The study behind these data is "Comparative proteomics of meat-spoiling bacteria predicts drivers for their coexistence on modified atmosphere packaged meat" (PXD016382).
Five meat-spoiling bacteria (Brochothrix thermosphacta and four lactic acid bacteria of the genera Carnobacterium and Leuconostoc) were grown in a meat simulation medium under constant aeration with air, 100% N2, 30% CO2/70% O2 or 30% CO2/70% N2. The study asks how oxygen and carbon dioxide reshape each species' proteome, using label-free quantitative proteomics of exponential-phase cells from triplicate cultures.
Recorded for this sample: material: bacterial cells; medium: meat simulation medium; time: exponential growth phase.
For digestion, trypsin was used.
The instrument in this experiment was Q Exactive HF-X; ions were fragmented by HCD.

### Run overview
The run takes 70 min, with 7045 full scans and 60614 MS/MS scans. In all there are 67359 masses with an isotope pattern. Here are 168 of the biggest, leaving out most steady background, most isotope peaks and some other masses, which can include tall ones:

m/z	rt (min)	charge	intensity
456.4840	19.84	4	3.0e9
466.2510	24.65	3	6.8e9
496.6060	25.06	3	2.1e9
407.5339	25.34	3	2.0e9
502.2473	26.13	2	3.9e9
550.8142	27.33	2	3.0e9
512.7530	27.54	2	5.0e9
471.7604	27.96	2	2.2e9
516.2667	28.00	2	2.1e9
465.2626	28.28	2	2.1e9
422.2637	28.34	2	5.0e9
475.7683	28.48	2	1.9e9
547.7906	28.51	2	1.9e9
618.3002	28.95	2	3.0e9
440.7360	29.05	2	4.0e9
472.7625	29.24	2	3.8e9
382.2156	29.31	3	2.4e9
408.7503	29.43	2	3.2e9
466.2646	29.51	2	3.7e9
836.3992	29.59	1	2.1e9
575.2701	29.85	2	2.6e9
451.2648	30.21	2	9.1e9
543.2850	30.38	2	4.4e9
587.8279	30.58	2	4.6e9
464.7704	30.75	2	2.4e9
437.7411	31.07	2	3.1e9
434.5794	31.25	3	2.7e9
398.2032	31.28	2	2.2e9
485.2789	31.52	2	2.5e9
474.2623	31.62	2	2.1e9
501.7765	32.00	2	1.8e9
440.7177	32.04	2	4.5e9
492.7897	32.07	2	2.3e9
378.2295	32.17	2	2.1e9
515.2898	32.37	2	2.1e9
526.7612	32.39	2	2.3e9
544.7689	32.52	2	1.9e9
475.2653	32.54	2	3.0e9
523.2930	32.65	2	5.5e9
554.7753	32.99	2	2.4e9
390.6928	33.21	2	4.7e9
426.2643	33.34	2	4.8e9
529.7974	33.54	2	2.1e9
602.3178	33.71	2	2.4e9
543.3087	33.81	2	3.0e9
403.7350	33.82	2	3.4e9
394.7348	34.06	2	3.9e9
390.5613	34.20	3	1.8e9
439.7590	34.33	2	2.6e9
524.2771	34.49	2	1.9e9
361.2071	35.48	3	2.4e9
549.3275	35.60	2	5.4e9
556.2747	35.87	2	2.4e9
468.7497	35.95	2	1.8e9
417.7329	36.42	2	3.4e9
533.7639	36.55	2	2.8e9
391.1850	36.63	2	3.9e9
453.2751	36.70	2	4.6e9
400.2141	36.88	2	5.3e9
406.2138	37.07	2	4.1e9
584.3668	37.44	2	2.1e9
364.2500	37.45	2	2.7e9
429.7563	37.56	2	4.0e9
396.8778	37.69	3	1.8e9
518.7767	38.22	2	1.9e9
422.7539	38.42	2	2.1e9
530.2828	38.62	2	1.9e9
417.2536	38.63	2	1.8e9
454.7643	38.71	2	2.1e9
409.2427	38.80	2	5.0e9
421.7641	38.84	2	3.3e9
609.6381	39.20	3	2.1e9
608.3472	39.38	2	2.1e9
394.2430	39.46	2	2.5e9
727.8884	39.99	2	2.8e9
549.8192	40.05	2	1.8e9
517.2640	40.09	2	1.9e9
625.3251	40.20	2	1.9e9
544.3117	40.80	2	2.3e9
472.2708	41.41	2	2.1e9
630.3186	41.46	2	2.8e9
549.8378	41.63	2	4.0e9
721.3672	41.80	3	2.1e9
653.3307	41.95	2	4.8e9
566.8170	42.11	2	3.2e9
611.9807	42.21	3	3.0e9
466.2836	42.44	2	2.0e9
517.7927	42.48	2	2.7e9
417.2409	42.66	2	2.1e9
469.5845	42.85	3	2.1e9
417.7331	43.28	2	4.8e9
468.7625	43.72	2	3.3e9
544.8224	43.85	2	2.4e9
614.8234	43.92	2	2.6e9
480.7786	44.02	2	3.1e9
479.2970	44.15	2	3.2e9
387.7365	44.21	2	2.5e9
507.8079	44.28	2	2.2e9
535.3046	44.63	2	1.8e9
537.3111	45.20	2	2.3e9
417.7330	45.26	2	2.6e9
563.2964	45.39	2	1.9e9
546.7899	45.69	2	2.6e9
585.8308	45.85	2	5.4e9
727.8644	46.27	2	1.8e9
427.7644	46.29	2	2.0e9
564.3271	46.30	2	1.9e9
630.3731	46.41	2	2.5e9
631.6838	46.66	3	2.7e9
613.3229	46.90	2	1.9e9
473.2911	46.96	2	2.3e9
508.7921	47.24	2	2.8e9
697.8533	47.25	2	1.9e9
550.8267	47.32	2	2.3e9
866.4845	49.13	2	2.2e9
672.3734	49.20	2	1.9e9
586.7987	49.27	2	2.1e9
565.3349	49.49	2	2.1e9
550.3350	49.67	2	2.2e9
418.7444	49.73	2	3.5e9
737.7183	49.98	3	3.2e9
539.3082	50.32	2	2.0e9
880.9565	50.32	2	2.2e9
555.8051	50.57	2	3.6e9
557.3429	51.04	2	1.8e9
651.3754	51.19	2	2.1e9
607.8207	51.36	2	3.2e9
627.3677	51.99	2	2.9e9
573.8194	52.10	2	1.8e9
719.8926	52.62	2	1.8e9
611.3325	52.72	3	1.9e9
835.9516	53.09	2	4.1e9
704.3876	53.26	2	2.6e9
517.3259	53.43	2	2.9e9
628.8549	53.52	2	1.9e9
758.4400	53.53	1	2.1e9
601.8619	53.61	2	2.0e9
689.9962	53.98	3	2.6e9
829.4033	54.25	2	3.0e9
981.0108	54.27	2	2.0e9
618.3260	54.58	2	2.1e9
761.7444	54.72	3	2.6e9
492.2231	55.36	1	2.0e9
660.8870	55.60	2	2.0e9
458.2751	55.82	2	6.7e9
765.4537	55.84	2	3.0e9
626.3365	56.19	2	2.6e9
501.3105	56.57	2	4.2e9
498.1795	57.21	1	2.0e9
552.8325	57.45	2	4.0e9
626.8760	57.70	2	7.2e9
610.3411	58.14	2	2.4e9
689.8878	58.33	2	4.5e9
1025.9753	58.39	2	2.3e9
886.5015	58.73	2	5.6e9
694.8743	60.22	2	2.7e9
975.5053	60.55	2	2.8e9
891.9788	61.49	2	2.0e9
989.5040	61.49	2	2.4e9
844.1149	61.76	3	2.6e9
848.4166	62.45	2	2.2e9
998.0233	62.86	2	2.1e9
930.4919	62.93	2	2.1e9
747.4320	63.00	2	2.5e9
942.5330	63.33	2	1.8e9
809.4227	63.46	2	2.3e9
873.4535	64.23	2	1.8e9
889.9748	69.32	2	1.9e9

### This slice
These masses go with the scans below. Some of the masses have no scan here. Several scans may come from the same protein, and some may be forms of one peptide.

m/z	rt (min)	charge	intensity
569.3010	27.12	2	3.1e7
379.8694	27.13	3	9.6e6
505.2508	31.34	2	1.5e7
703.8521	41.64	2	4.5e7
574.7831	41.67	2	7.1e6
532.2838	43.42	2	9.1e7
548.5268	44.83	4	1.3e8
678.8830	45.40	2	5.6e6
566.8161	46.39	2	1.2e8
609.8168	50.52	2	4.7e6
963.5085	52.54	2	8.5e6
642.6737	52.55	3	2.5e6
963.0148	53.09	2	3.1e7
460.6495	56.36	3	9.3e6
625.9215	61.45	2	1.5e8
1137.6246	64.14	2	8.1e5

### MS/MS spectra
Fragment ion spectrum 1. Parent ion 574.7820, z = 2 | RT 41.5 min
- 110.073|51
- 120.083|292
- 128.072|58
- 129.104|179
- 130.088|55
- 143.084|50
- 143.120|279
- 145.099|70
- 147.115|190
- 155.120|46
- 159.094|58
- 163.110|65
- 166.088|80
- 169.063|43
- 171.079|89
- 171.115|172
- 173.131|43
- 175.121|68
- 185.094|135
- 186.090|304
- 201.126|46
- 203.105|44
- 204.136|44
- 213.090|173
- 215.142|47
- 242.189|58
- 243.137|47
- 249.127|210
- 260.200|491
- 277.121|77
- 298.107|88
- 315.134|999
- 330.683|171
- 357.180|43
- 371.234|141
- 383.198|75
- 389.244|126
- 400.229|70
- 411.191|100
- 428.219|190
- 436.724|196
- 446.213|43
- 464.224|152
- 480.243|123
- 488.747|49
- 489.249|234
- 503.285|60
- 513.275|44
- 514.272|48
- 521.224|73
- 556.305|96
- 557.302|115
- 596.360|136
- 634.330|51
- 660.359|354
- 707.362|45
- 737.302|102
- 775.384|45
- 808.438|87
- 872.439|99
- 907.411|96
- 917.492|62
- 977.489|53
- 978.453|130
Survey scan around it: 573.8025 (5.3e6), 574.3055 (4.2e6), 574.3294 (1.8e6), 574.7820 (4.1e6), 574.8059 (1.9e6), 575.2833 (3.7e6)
Fragment assignments: {"y1": 175.121, "y5": 660.359, "y5++": 330.683, "y6": 775.384, "y7": 872.439, "y7++": 436.724, "b2": 277.121, "y5-CH4SO": 596.360, "y7-CH4SO": 808.438, "a2": 249.127, "immonium F": 120.083}
Top candidate: FEPDPLM(+15.99)QR
Conf.: probable, 95%
Other contenders: nothing close

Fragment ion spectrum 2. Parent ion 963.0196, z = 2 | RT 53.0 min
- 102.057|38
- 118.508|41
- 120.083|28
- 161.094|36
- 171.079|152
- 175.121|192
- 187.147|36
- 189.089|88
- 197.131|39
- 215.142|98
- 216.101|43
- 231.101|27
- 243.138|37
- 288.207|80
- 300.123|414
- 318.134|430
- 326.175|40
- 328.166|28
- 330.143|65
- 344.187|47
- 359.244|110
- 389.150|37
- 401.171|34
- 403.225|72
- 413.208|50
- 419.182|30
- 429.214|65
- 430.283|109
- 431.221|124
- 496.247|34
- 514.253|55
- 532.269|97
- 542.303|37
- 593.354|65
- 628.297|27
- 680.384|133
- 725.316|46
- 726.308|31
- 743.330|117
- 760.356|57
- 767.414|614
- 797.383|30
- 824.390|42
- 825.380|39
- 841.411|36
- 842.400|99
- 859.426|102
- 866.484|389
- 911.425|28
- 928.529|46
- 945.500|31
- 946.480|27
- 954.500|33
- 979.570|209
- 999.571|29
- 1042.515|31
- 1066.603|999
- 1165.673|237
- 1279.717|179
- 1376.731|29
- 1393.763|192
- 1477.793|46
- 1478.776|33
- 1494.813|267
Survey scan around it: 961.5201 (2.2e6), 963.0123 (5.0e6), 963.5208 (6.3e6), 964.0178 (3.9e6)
Fragment assignments: {"y1": 175.121, "y2": 288.207, "y3": 359.244, "y4": 430.283, "y5": 593.354, "y6": 680.384, "y7": 767.414, "y8": 866.484, "y9": 979.570, "y10": 1066.603, "y11": 1165.673, "y12": 1279.717, "y13": 1393.763, "y14": 1494.813, "b2": 189.089, "b3": 318.134, "b4": 431.221, "b5": 532.269, "b7": 760.356, "b8": 859.426, "y13-NH3": 1376.731, "y14-NH3": 1477.793, "b2-H2O": 171.079, "b3-H2O": 300.123, "b4-H2O": 413.208, "b5-H2O": 514.253, "b6-H2O": 628.297, "b7-NH3": 743.330, "b8-H2O": 841.411, "b8-NH3": 842.400, "b10-NH3": 1042.515, "a2": 161.094, "a4": 403.225, "prec-NH3++": 954.500, "int(IT-CO)": 187.147, "int(IT-H2O)": 197.131, "int(IT)": 215.142, "int(TN)": 216.101, "int(TE)": 231.101, "int(EI)": 243.138, "int(TEI-H2O)": 326.175, "int(NNV)": 328.166, "int(TNN)": 330.143, "int(TEI)": 344.187, "int(TNNV)": 429.214, "immonium E": 102.057}
Top candidate: STEITNNVSLVSSYAAIR
Conf.: confident, 99%
Other contenders: nothing close

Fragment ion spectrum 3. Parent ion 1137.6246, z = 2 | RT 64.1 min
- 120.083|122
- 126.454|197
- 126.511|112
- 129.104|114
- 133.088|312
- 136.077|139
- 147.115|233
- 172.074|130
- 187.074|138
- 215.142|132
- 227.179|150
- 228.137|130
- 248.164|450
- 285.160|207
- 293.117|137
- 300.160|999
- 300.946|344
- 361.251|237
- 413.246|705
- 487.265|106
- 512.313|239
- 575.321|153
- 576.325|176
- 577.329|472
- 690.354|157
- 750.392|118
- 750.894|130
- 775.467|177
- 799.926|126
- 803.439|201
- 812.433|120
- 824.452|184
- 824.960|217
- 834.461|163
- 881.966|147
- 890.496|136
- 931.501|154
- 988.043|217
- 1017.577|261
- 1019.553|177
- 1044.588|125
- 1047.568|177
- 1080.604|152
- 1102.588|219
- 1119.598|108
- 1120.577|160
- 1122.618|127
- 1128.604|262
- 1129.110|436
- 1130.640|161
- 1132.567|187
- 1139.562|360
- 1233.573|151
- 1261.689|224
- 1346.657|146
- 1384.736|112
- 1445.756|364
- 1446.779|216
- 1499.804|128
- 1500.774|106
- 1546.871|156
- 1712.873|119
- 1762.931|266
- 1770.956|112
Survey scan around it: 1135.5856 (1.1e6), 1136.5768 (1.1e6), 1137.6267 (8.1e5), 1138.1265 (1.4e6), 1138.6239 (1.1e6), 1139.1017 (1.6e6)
Fragment assignments: {"y1": 147.115, "y2": 248.164, "y3": 361.251, "y5": 577.329, "y7": 775.467, "y8": 890.496, "y9": 1019.553, "y14": 1546.871, "y15++": 824.452, "y16": 1762.931, "y16++": 881.966, "y17++": 931.501, "y18++": 988.043, "y19++": 1044.588, "b2": 187.074, "b3": 300.160, "b4": 413.246, "b5": 512.313, "b13": 1384.736, "b14++": 750.392, "b15++": 799.926, "y1-H2O": 129.104, "prec-H2O++": 1128.604, "prec-NH3++": 1129.110, "int(IT)": 215.142, "int(IL)": 227.179, "b14++ isotope": 750.894, "y15++ isotope": 824.960}
Top candidate: DAILVDTTGQKIEDVVSEITK
Conf.: confident, 99%
Other contenders: nothing close

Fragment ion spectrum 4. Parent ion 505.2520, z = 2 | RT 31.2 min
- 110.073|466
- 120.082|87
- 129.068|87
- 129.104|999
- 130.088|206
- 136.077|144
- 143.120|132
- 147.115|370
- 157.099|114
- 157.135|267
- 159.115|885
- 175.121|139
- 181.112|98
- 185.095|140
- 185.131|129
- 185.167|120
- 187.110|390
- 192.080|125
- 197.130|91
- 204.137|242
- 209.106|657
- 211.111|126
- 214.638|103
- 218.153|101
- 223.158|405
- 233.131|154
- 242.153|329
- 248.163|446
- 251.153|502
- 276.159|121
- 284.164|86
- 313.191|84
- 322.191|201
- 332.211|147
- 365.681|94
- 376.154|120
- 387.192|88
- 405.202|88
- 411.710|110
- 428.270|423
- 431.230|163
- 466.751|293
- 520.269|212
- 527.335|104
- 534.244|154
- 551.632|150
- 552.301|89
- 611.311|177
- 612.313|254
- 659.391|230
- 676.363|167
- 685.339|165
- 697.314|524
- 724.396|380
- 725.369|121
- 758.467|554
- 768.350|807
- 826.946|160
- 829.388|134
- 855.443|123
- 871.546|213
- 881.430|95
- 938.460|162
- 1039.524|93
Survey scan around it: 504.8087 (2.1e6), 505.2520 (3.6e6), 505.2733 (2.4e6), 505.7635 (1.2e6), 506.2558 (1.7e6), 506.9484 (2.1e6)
Fragment assignments: {"y1": 147.115, "y2": 276.159, "y3": 405.202, "y4": 534.244, "y5": 697.314, "y6": 768.350, "y7": 881.430, "y8": 938.460, "b2": 129.068, "b3": 242.153, "b4": 313.191, "y1-H2O": 129.104, "y1-NH3": 130.088, "y3-H2O": 387.192, "immonium Y": 136.077}
Top candidate: AGLAYEEEK
Conf.: confident, 99%
Other contenders: nothing close

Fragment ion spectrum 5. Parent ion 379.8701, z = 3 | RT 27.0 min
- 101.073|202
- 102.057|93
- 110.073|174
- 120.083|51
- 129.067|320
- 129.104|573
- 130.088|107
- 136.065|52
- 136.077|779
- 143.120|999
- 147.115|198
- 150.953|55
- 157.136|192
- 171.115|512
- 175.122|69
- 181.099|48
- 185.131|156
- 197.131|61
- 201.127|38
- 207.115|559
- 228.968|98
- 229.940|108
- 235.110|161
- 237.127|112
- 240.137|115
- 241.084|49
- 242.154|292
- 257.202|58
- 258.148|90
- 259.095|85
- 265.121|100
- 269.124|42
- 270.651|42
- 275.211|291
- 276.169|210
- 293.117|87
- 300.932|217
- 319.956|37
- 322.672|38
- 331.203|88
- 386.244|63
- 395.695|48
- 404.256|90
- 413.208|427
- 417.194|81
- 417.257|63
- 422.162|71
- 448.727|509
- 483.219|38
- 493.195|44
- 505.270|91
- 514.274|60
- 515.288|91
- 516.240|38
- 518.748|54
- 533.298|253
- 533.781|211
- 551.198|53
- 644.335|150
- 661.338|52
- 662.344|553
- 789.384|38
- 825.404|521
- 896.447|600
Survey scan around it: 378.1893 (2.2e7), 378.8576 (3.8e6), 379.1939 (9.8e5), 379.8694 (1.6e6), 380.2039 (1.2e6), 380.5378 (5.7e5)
Against scan 4, the neutral mass is about 128.10 Da heavier. Shared peaks include scan 4's b2, b3 and y1. Shifted by that mass: scan 4's y2 to 404.256 (y3 here), y3 to 533.298 (y4 here), y4 to 662.344 (y5 here), y5 to 825.404 (y6 here), y6 to 896.447 (y7 here).
Fragment assignments: {"y1": 147.115, "y2": 275.211, "y3": 404.256, "y4": 533.298, "y5": 662.344, "y6": 825.404, "y6++": 413.208, "y7": 896.447, "y7++": 448.727, "y8++": 505.270, "y9++": 533.781, "b2": 129.067, "b3": 242.154, "y1-H2O": 129.104, "y1-NH3": 130.088, "y2-H2O": 257.202, "y3-H2O": 386.244, "y4-H2O": 515.288, "y4-H2O++": 258.148, "y5-H2O": 644.335, "y5-H2O++": 322.672, "a2": 101.073, "int(GL-CO)": 143.120, "int(LA-CO)": 157.136, "int(GL)": 171.115, "int(LA)": 185.131, "int(AY-CO)": 207.115, "int(AY)": 235.110, "int(EE-H2O)": 241.084, "int(EE)": 259.095, "int(YE-CO)": 265.121, "int(YE)": 293.117, "int(YEE)": 422.162, "int(AYEE)": 493.195, "int(EEEK)": 516.240, "immonium E": 102.057, "immonium Y": 136.077}
Top candidate: AGLAYEEEKK
Conf.: confident, 99%
Other contenders: nothing close

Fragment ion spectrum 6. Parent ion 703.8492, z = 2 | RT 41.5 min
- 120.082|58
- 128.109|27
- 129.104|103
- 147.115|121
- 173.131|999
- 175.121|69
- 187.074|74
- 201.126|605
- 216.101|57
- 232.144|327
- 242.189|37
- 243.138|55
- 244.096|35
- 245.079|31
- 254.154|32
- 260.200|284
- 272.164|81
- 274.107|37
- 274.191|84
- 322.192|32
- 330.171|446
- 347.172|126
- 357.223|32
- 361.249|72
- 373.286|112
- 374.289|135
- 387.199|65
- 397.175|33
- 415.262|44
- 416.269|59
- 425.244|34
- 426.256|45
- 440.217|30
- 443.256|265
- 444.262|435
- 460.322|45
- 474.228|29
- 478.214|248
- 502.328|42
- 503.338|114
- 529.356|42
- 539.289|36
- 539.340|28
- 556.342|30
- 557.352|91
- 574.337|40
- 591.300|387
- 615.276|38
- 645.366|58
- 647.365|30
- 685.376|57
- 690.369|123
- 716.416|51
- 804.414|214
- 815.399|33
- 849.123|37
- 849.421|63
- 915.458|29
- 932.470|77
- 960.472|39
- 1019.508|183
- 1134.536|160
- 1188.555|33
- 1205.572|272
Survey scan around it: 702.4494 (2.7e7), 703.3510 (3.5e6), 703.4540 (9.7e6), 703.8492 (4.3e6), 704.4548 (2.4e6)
Fragment assignments: {"y1": 175.121, "y2": 232.144, "y3": 347.172, "y4": 478.214, "y5": 591.300, "y6": 690.369, "y7": 804.414, "y8": 932.470, "y9": 1019.508, "y10": 1134.536, "y11": 1205.572, "b2": 201.126, "b3": 272.164, "b5": 474.228, "b8": 815.399, "y11-NH3": 1188.555, "b3-H2O": 254.154, "a2": 173.131, "int(AD)": 187.074, "int(SQ)": 216.101, "int(ADS)": 274.107}
Top candidate: SIADSQNVIMDGR picked at isotope +1
Conf.: confident, 99%
Other contenders: nothing close

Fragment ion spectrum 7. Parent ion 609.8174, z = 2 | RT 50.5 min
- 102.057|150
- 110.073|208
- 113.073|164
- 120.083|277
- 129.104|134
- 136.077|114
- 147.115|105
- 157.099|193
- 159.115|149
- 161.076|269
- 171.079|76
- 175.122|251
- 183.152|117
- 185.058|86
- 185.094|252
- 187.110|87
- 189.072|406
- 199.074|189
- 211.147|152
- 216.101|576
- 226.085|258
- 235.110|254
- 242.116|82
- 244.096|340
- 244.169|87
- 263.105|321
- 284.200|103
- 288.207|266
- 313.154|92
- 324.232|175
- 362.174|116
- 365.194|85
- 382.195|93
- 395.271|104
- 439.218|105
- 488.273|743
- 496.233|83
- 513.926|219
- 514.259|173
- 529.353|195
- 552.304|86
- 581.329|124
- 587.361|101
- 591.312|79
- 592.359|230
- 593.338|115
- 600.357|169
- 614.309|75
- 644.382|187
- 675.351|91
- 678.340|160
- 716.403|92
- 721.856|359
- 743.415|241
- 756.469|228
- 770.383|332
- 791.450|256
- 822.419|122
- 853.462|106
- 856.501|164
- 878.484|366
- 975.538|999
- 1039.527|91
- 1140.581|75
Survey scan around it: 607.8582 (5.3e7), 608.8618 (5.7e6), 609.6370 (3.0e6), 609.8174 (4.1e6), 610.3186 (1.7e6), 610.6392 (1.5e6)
Fragment assignments: {"y1": 175.122, "y2": 288.207, "y4": 529.353, "y5": 644.382, "y6": 791.450, "y7": 878.484, "y8": 975.538, "y8++": 488.273, "b2": 244.096, "b2-H2O": 226.085, "a2": 216.101, "a3": 313.154, "immonium E": 102.057, "immonium F": 120.083}
Top candidate: NEPSFDQLIR
Conf.: confident, 99%
Other contenders: nothing close
Apparently also in the isolation window: GMVPSGASTGEHEAVELR/3 at m/z 609.64, with b2 189.072, y5 587.361, y6 716.403, y7 853.462, y9 1039.527, y10 1140.581

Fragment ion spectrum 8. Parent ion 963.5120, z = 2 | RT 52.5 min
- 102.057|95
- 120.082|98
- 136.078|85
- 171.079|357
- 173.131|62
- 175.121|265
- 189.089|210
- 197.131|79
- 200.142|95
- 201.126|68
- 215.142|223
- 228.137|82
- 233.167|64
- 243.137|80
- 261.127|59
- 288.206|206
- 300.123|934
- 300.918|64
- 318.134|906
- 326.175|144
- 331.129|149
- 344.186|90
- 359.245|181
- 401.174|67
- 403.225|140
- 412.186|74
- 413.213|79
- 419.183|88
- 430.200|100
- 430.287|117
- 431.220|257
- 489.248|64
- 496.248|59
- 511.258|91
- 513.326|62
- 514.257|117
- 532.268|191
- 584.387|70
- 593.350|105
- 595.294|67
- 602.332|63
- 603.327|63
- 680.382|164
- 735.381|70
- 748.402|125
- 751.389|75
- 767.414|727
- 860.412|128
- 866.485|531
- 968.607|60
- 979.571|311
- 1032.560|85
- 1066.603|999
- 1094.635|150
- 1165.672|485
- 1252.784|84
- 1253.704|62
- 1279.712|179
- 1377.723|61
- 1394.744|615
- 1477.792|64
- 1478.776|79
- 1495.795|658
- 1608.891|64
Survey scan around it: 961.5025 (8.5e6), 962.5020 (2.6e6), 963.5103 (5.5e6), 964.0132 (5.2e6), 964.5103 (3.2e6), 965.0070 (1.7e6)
Relative to scan 2, the neutral mass is about 0.98 Da heavier. Recurring here: scan 2's y5, y6, y7, y8, y9, y10, y11 and y12. Moved by the same mass: that scan's b8 to 860.412, y13 to 1394.744, y14 to 1495.795.
Fragment assignments: {"y1": 175.121, "y2": 288.206, "y3": 359.245, "y4": 430.287, "y5": 593.350, "y6": 680.382, "y7": 767.414, "y8": 866.485, "y9": 979.571, "y10": 1066.603, "y11": 1165.672, "y12": 1279.712, "y13": 1394.744, "y14": 1495.795, "y14++": 748.402, "y15": 1608.891, "b2": 189.089, "b3": 318.134, "b4": 431.220, "b5": 532.268, "b8": 860.412, "y13-NH3": 1377.723, "y14-H2O": 1477.792, "y14-NH3": 1478.776, "b2-H2O": 171.079, "b3-H2O": 300.123, "b4-H2O": 413.213, "b5-H2O": 514.257, "a4": 403.225, "int(SL-CO)": 173.131, "int(IT-H2O)": 197.131, "int(SL)": 201.126, "int(IT)": 215.142, "int(EI)": 243.137, "int(TEI-H2O)": 326.175, "int(TN(+0.98)N)": 331.129, "int(TEI)": 344.186, "int(TN(+0.98)NV)": 430.200, "immonium E": 102.057, "immonium Y": 136.078}
Top candidate: STEITN(+0.98)NVSLVSSYAAIR
Conf.: probable, 95%
Other contenders: nothing close

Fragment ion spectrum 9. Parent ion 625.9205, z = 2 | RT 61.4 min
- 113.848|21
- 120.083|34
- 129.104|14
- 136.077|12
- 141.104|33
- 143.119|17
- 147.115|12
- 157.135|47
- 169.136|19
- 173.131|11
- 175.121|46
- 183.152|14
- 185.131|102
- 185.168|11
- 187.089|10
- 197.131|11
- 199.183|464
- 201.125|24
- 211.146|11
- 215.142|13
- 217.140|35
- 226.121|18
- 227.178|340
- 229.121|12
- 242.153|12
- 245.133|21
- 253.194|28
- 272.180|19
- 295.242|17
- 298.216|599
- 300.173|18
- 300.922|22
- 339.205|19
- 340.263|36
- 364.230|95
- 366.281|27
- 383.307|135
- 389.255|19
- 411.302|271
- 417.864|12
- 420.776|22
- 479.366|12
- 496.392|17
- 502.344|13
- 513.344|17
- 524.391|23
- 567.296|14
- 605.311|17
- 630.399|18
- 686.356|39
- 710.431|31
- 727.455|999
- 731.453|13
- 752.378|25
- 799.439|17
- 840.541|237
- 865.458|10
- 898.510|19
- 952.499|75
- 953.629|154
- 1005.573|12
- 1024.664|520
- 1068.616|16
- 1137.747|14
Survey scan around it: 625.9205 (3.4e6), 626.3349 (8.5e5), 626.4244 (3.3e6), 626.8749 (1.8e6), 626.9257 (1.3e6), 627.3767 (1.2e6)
Fragment assignments: {"y1": 175.121, "y3": 389.255, "y4": 502.344, "y5": 630.399, "y6": 727.455, "y6++": 364.230, "y7": 840.541, "y7++": 420.776, "y8": 953.629, "y9": 1024.664, "y10": 1137.747, "b2": 227.178, "b3": 298.216, "b4": 411.302, "b5": 524.391, "y6-NH3": 710.431, "a2": 199.183, "a4": 383.307, "a5": 496.392, "int(LP-CO)": 183.152, "int(IT-H2O)": 197.131, "int(LP)": 211.146, "int(IT)": 215.142, "int(PQ)": 226.121, "int(LPQ)": 339.205}
Top candidate: IIALLPQITIR
Conf.: confident, 99%
Other contenders: nothing close
Apparently also in the isolation window: AIGLVIPELDGR/2 at m/z 626.87, with b2 185.131, b3 242.153, y6 686.356, y7 799.439, y8 898.510, y10 1068.616

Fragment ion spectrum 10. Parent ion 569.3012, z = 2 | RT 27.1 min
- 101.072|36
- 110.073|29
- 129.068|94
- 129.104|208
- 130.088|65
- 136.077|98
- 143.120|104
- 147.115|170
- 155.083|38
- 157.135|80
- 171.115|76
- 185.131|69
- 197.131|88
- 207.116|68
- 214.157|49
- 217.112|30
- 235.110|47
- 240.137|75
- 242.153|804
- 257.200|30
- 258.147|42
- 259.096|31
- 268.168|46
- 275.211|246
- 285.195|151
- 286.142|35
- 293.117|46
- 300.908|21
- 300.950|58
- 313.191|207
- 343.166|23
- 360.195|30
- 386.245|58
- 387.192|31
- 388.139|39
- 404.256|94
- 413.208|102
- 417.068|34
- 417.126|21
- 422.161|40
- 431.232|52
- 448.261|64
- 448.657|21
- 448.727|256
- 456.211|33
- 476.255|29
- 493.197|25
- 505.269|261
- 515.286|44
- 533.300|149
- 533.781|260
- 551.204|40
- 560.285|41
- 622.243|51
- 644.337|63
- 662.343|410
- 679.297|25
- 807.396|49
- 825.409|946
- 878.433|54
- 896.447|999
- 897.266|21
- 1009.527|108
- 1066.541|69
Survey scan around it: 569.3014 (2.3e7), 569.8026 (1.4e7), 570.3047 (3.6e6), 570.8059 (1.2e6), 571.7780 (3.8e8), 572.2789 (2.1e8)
Same neutral mass as scan 5, in a different charge state and at about the same time. Recurring here: that scan's y4, y5, y6, y6++, y7, y7++, y8++ and y9++.
Fragment assignments: {"y1": 147.115, "y2": 275.211, "y3": 404.256, "y4": 533.300, "y5": 662.343, "y6": 825.409, "y6++": 413.208, "y7": 896.447, "y7++": 448.727, "y8": 1009.527, "y8++": 505.269, "y9++": 533.781, "b2": 129.068, "b3": 242.153, "b4": 313.191, "b5": 476.255, "y1-H2O": 129.104, "y1-NH3": 130.088, "y2-H2O": 257.200, "y3-H2O": 386.245, "y4-H2O": 515.286, "y5-H2O": 644.337, "y6-H2O": 807.396, "y7-H2O": 878.433, "a2": 101.072, "a3": 214.157, "a4": 285.195, "a5": 448.261, "int(GL-CO)": 143.120, "int(LA-CO)": 157.135, "int(GL)": 171.115, "int(LA)": 185.131, "int(AY-CO)": 207.116, "int(AY)": 235.110, "int(EK-H2O)": 240.137, "int(EK)": 258.147, "int(EE)": 259.096, "int(YE)": 293.117, "int(EEK)": 387.192, "int(EEE)": 388.139, "int(YEE)": 422.161, "int(AYEE)": 493.197, "int(YEEE)": 551.204, "immonium Y": 136.077}
Top candidate: AGLAYEEEKK
Conf.: confident, 99%
Other contenders: nothing close

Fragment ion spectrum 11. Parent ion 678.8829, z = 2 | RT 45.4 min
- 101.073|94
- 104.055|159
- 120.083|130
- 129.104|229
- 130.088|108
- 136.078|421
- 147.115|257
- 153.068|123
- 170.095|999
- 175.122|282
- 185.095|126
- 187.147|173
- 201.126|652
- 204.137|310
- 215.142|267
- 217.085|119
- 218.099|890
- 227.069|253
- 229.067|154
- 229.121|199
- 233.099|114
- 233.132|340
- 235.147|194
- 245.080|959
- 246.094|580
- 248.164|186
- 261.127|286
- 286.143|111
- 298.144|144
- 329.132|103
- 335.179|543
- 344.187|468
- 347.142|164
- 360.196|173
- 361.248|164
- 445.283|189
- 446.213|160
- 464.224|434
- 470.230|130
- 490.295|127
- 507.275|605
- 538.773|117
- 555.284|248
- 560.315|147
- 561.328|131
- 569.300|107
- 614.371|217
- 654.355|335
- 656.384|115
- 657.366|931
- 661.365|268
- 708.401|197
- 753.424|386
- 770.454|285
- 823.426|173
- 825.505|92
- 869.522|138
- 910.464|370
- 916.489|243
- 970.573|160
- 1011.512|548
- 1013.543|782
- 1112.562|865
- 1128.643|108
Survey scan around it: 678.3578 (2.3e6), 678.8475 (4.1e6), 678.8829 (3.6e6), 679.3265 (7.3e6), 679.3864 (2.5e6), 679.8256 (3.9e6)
Fragment assignments: {"y1": 147.115, "y4": 445.283, "y5": 560.315, "y6": 657.366, "y7": 770.454, "y8": 869.522, "y9": 970.573, "y11": 1128.643, "b2": 229.121, "b3": 286.143, "y1-H2O": 129.104, "y1-NH3": 130.088, "y7-NH3": 753.424, "b5-H2O": 470.230, "b6-H2O": 569.300, "a2": 201.126, "immonium Q": 101.073}
Top candidate: DIGTTVLPN(+0.98)AQVK
Conf.: confident, 98%
Other contenders: nothing close

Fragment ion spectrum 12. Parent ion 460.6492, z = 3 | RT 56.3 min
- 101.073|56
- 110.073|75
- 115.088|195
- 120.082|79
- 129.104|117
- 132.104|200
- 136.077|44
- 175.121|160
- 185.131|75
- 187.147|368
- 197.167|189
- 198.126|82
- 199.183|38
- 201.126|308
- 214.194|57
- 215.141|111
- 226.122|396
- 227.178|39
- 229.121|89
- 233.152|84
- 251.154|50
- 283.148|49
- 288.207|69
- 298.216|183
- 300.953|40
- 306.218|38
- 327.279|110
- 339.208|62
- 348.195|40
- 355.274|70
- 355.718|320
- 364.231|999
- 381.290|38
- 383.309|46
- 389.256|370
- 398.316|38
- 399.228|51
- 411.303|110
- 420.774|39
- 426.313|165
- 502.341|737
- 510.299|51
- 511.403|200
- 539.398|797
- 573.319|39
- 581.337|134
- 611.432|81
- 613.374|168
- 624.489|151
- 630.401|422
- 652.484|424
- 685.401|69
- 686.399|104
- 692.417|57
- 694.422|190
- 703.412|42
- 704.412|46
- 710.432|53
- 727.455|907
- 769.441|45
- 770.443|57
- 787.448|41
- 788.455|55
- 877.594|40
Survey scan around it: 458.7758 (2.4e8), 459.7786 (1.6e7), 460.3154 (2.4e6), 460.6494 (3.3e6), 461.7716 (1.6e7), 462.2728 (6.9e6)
Fragment assignments: {"y1": 175.121, "y2": 288.207, "y3": 389.256, "y4": 502.341, "y5": 630.401, "y6": 727.455, "y6++": 364.231, "y7++": 420.774, "b3": 355.274, "b4": 426.313, "b5": 539.398, "b6": 652.484, "b8": 877.594, "y5-NH3": 613.374, "y6-NH3": 710.432, "y6-NH3++": 355.718, "a2": 214.194, "a3": 327.279, "a4": 398.316, "a5": 511.403, "a6": 624.489, "int(IA)": 185.131, "int(IT-CO)": 187.147, "int(PQ-CO)": 198.126, "int(II-CO)": 199.183, "int(IT)": 215.141, "int(PQ)": 226.122, "int(II)": 227.178, "int(IIA)": 298.216, "int(LPQ)": 339.208, "int(IIAL)": 411.303, "immonium Q": 101.073}
Top candidate: KIIALLPQITIR picked at isotope +1
Conf.: confident, 99%
Other contenders: nothing close

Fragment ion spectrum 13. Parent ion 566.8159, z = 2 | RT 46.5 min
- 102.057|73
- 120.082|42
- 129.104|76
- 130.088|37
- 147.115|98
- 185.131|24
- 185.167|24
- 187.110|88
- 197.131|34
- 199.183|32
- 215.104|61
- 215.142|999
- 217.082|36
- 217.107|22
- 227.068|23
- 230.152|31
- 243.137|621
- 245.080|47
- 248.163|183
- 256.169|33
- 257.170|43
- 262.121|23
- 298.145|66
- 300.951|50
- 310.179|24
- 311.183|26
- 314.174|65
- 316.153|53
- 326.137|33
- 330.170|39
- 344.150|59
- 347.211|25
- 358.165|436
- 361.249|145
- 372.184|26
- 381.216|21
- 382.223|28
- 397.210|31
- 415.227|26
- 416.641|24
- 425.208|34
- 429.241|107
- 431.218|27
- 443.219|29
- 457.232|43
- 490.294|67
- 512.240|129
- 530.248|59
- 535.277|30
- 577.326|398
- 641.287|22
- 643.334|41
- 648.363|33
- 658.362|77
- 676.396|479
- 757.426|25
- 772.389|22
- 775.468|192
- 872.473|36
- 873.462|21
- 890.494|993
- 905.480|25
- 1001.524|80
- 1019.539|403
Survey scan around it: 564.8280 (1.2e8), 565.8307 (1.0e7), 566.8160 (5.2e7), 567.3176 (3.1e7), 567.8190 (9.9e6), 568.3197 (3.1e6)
Relative to scan 3, this peptide measures about 1141.62 Da lighter. Recurring here: that scan's y1, y2, y3, y5, y7, y8 and y9.
Fragment assignments: {"y1": 147.115, "y2": 248.163, "y3": 361.249, "y4": 490.294, "y5": 577.326, "y6": 676.396, "y7": 775.468, "y8": 890.494, "y9": 1019.539, "b2": 243.137, "b3": 358.165, "b4": 457.232, "b6": 643.334, "b7": 772.389, "y1-H2O": 129.104, "y1-NH3": 130.088, "y2-H2O": 230.152, "y8-NH3": 873.462, "y9-H2O": 1001.524, "a2": 215.142, "a3": 330.170, "a4": 429.241, "int(VS)": 187.110, "int(DV)": 215.104, "int(ED-H2O)": 227.068, "int(ED)": 245.080, "int(VSE-H2O)": 298.145, "int(DVV)": 314.174, "int(VSE)": 316.153, "int(EDV-H2O)": 326.137, "int(EDV)": 344.150, "int(VVSE)": 415.227, "int(SEIT)": 431.218, "int(EDVV)": 443.219, "immonium E": 102.057}
Top candidate: IEDVVSEITK
Conf.: confident, 99%
Other contenders: nothing close

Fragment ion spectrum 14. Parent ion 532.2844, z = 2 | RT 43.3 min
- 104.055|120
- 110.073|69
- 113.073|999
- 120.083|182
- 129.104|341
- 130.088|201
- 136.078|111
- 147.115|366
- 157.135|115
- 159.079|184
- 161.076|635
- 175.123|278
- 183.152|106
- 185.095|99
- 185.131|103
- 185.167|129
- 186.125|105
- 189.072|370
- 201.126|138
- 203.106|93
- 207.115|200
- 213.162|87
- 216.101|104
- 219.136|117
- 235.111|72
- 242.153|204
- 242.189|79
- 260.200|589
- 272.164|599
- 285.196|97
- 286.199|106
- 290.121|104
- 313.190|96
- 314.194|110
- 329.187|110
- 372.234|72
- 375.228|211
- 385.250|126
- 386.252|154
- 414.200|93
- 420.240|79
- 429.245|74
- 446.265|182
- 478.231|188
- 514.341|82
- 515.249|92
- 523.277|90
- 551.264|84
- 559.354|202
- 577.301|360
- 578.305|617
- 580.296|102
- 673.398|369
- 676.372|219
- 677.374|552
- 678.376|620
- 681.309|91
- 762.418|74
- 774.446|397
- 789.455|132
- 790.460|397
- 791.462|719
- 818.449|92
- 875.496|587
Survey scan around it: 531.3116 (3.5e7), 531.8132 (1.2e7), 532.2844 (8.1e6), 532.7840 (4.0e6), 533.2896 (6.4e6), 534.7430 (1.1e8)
Fragment assignments: {"y1": 147.115, "y2": 260.200, "y3": 375.228, "y4": 446.265, "y5": 559.354, "y6": 673.398, "y7": 774.446, "y8": 875.496, "b2": 189.072, "b3": 290.121, "y1-H2O": 129.104, "y1-NH3": 130.088, "y2-H2O": 242.189, "y8-H2O++": 429.245, "a2": 161.076, "prec-H2O++": 523.277, "int(TNL)": 329.187, "immonium M": 104.055}
Top candidate: GMTTNLADLK
Conf.: confident, 99%
Other contenders: nothing close
Apparently also in the isolation window: TGILVVTSDR/2 at m/z 530.81, with b2 159.079, y1 175.123, b3 272.164, b4 385.250, y4 478.231, y5 577.301, y6 676.372, y7 789.455

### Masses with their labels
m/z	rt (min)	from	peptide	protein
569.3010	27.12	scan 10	AGLAYEEEKK	cmk
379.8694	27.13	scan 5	AGLAYEEEKK	cmk
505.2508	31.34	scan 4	AGLAYEEEK	cmk
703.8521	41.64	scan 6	SIADSQNVIMDGR picked at isotope +1	cmk
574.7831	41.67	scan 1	FEPDPLM(+15.99)QR	cmk
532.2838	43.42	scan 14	GMTTNLADLK	cmk
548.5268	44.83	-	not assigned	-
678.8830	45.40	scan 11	DIGTTVLPN(+0.98)AQVK	cmk
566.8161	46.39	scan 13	IEDVVSEITK	cmk
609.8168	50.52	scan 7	NEPSFDQLIR	TetR/AcrR family transcriptional regulator (A0A9Q3XT91)
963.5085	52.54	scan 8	STEITN(+0.98)NVSLVSSYAAIR	cmk
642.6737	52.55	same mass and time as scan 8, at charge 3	STEITN(+0.98)NVSLVSSYAAIR	cmk
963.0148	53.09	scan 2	STEITNNVSLVSSYAAIR	cmk
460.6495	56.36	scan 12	KIIALLPQITIR picked at isotope +1	cmk
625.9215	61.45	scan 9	IIALLPQITIR	cmk
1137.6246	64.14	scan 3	DAILVDTTGQKIEDVVSEITK	cmk

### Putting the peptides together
- Scans 1, 2, 3, 4, 5, 6, 8, 9, 10, 11, 12, 13 and 14: 11 peptides of Cytidylate kinase (cmk, A0A9Q3SWG8). These scans cover residues 49-78, 92-109, 118-143, 165-174 and 197-217 of its 225 residues.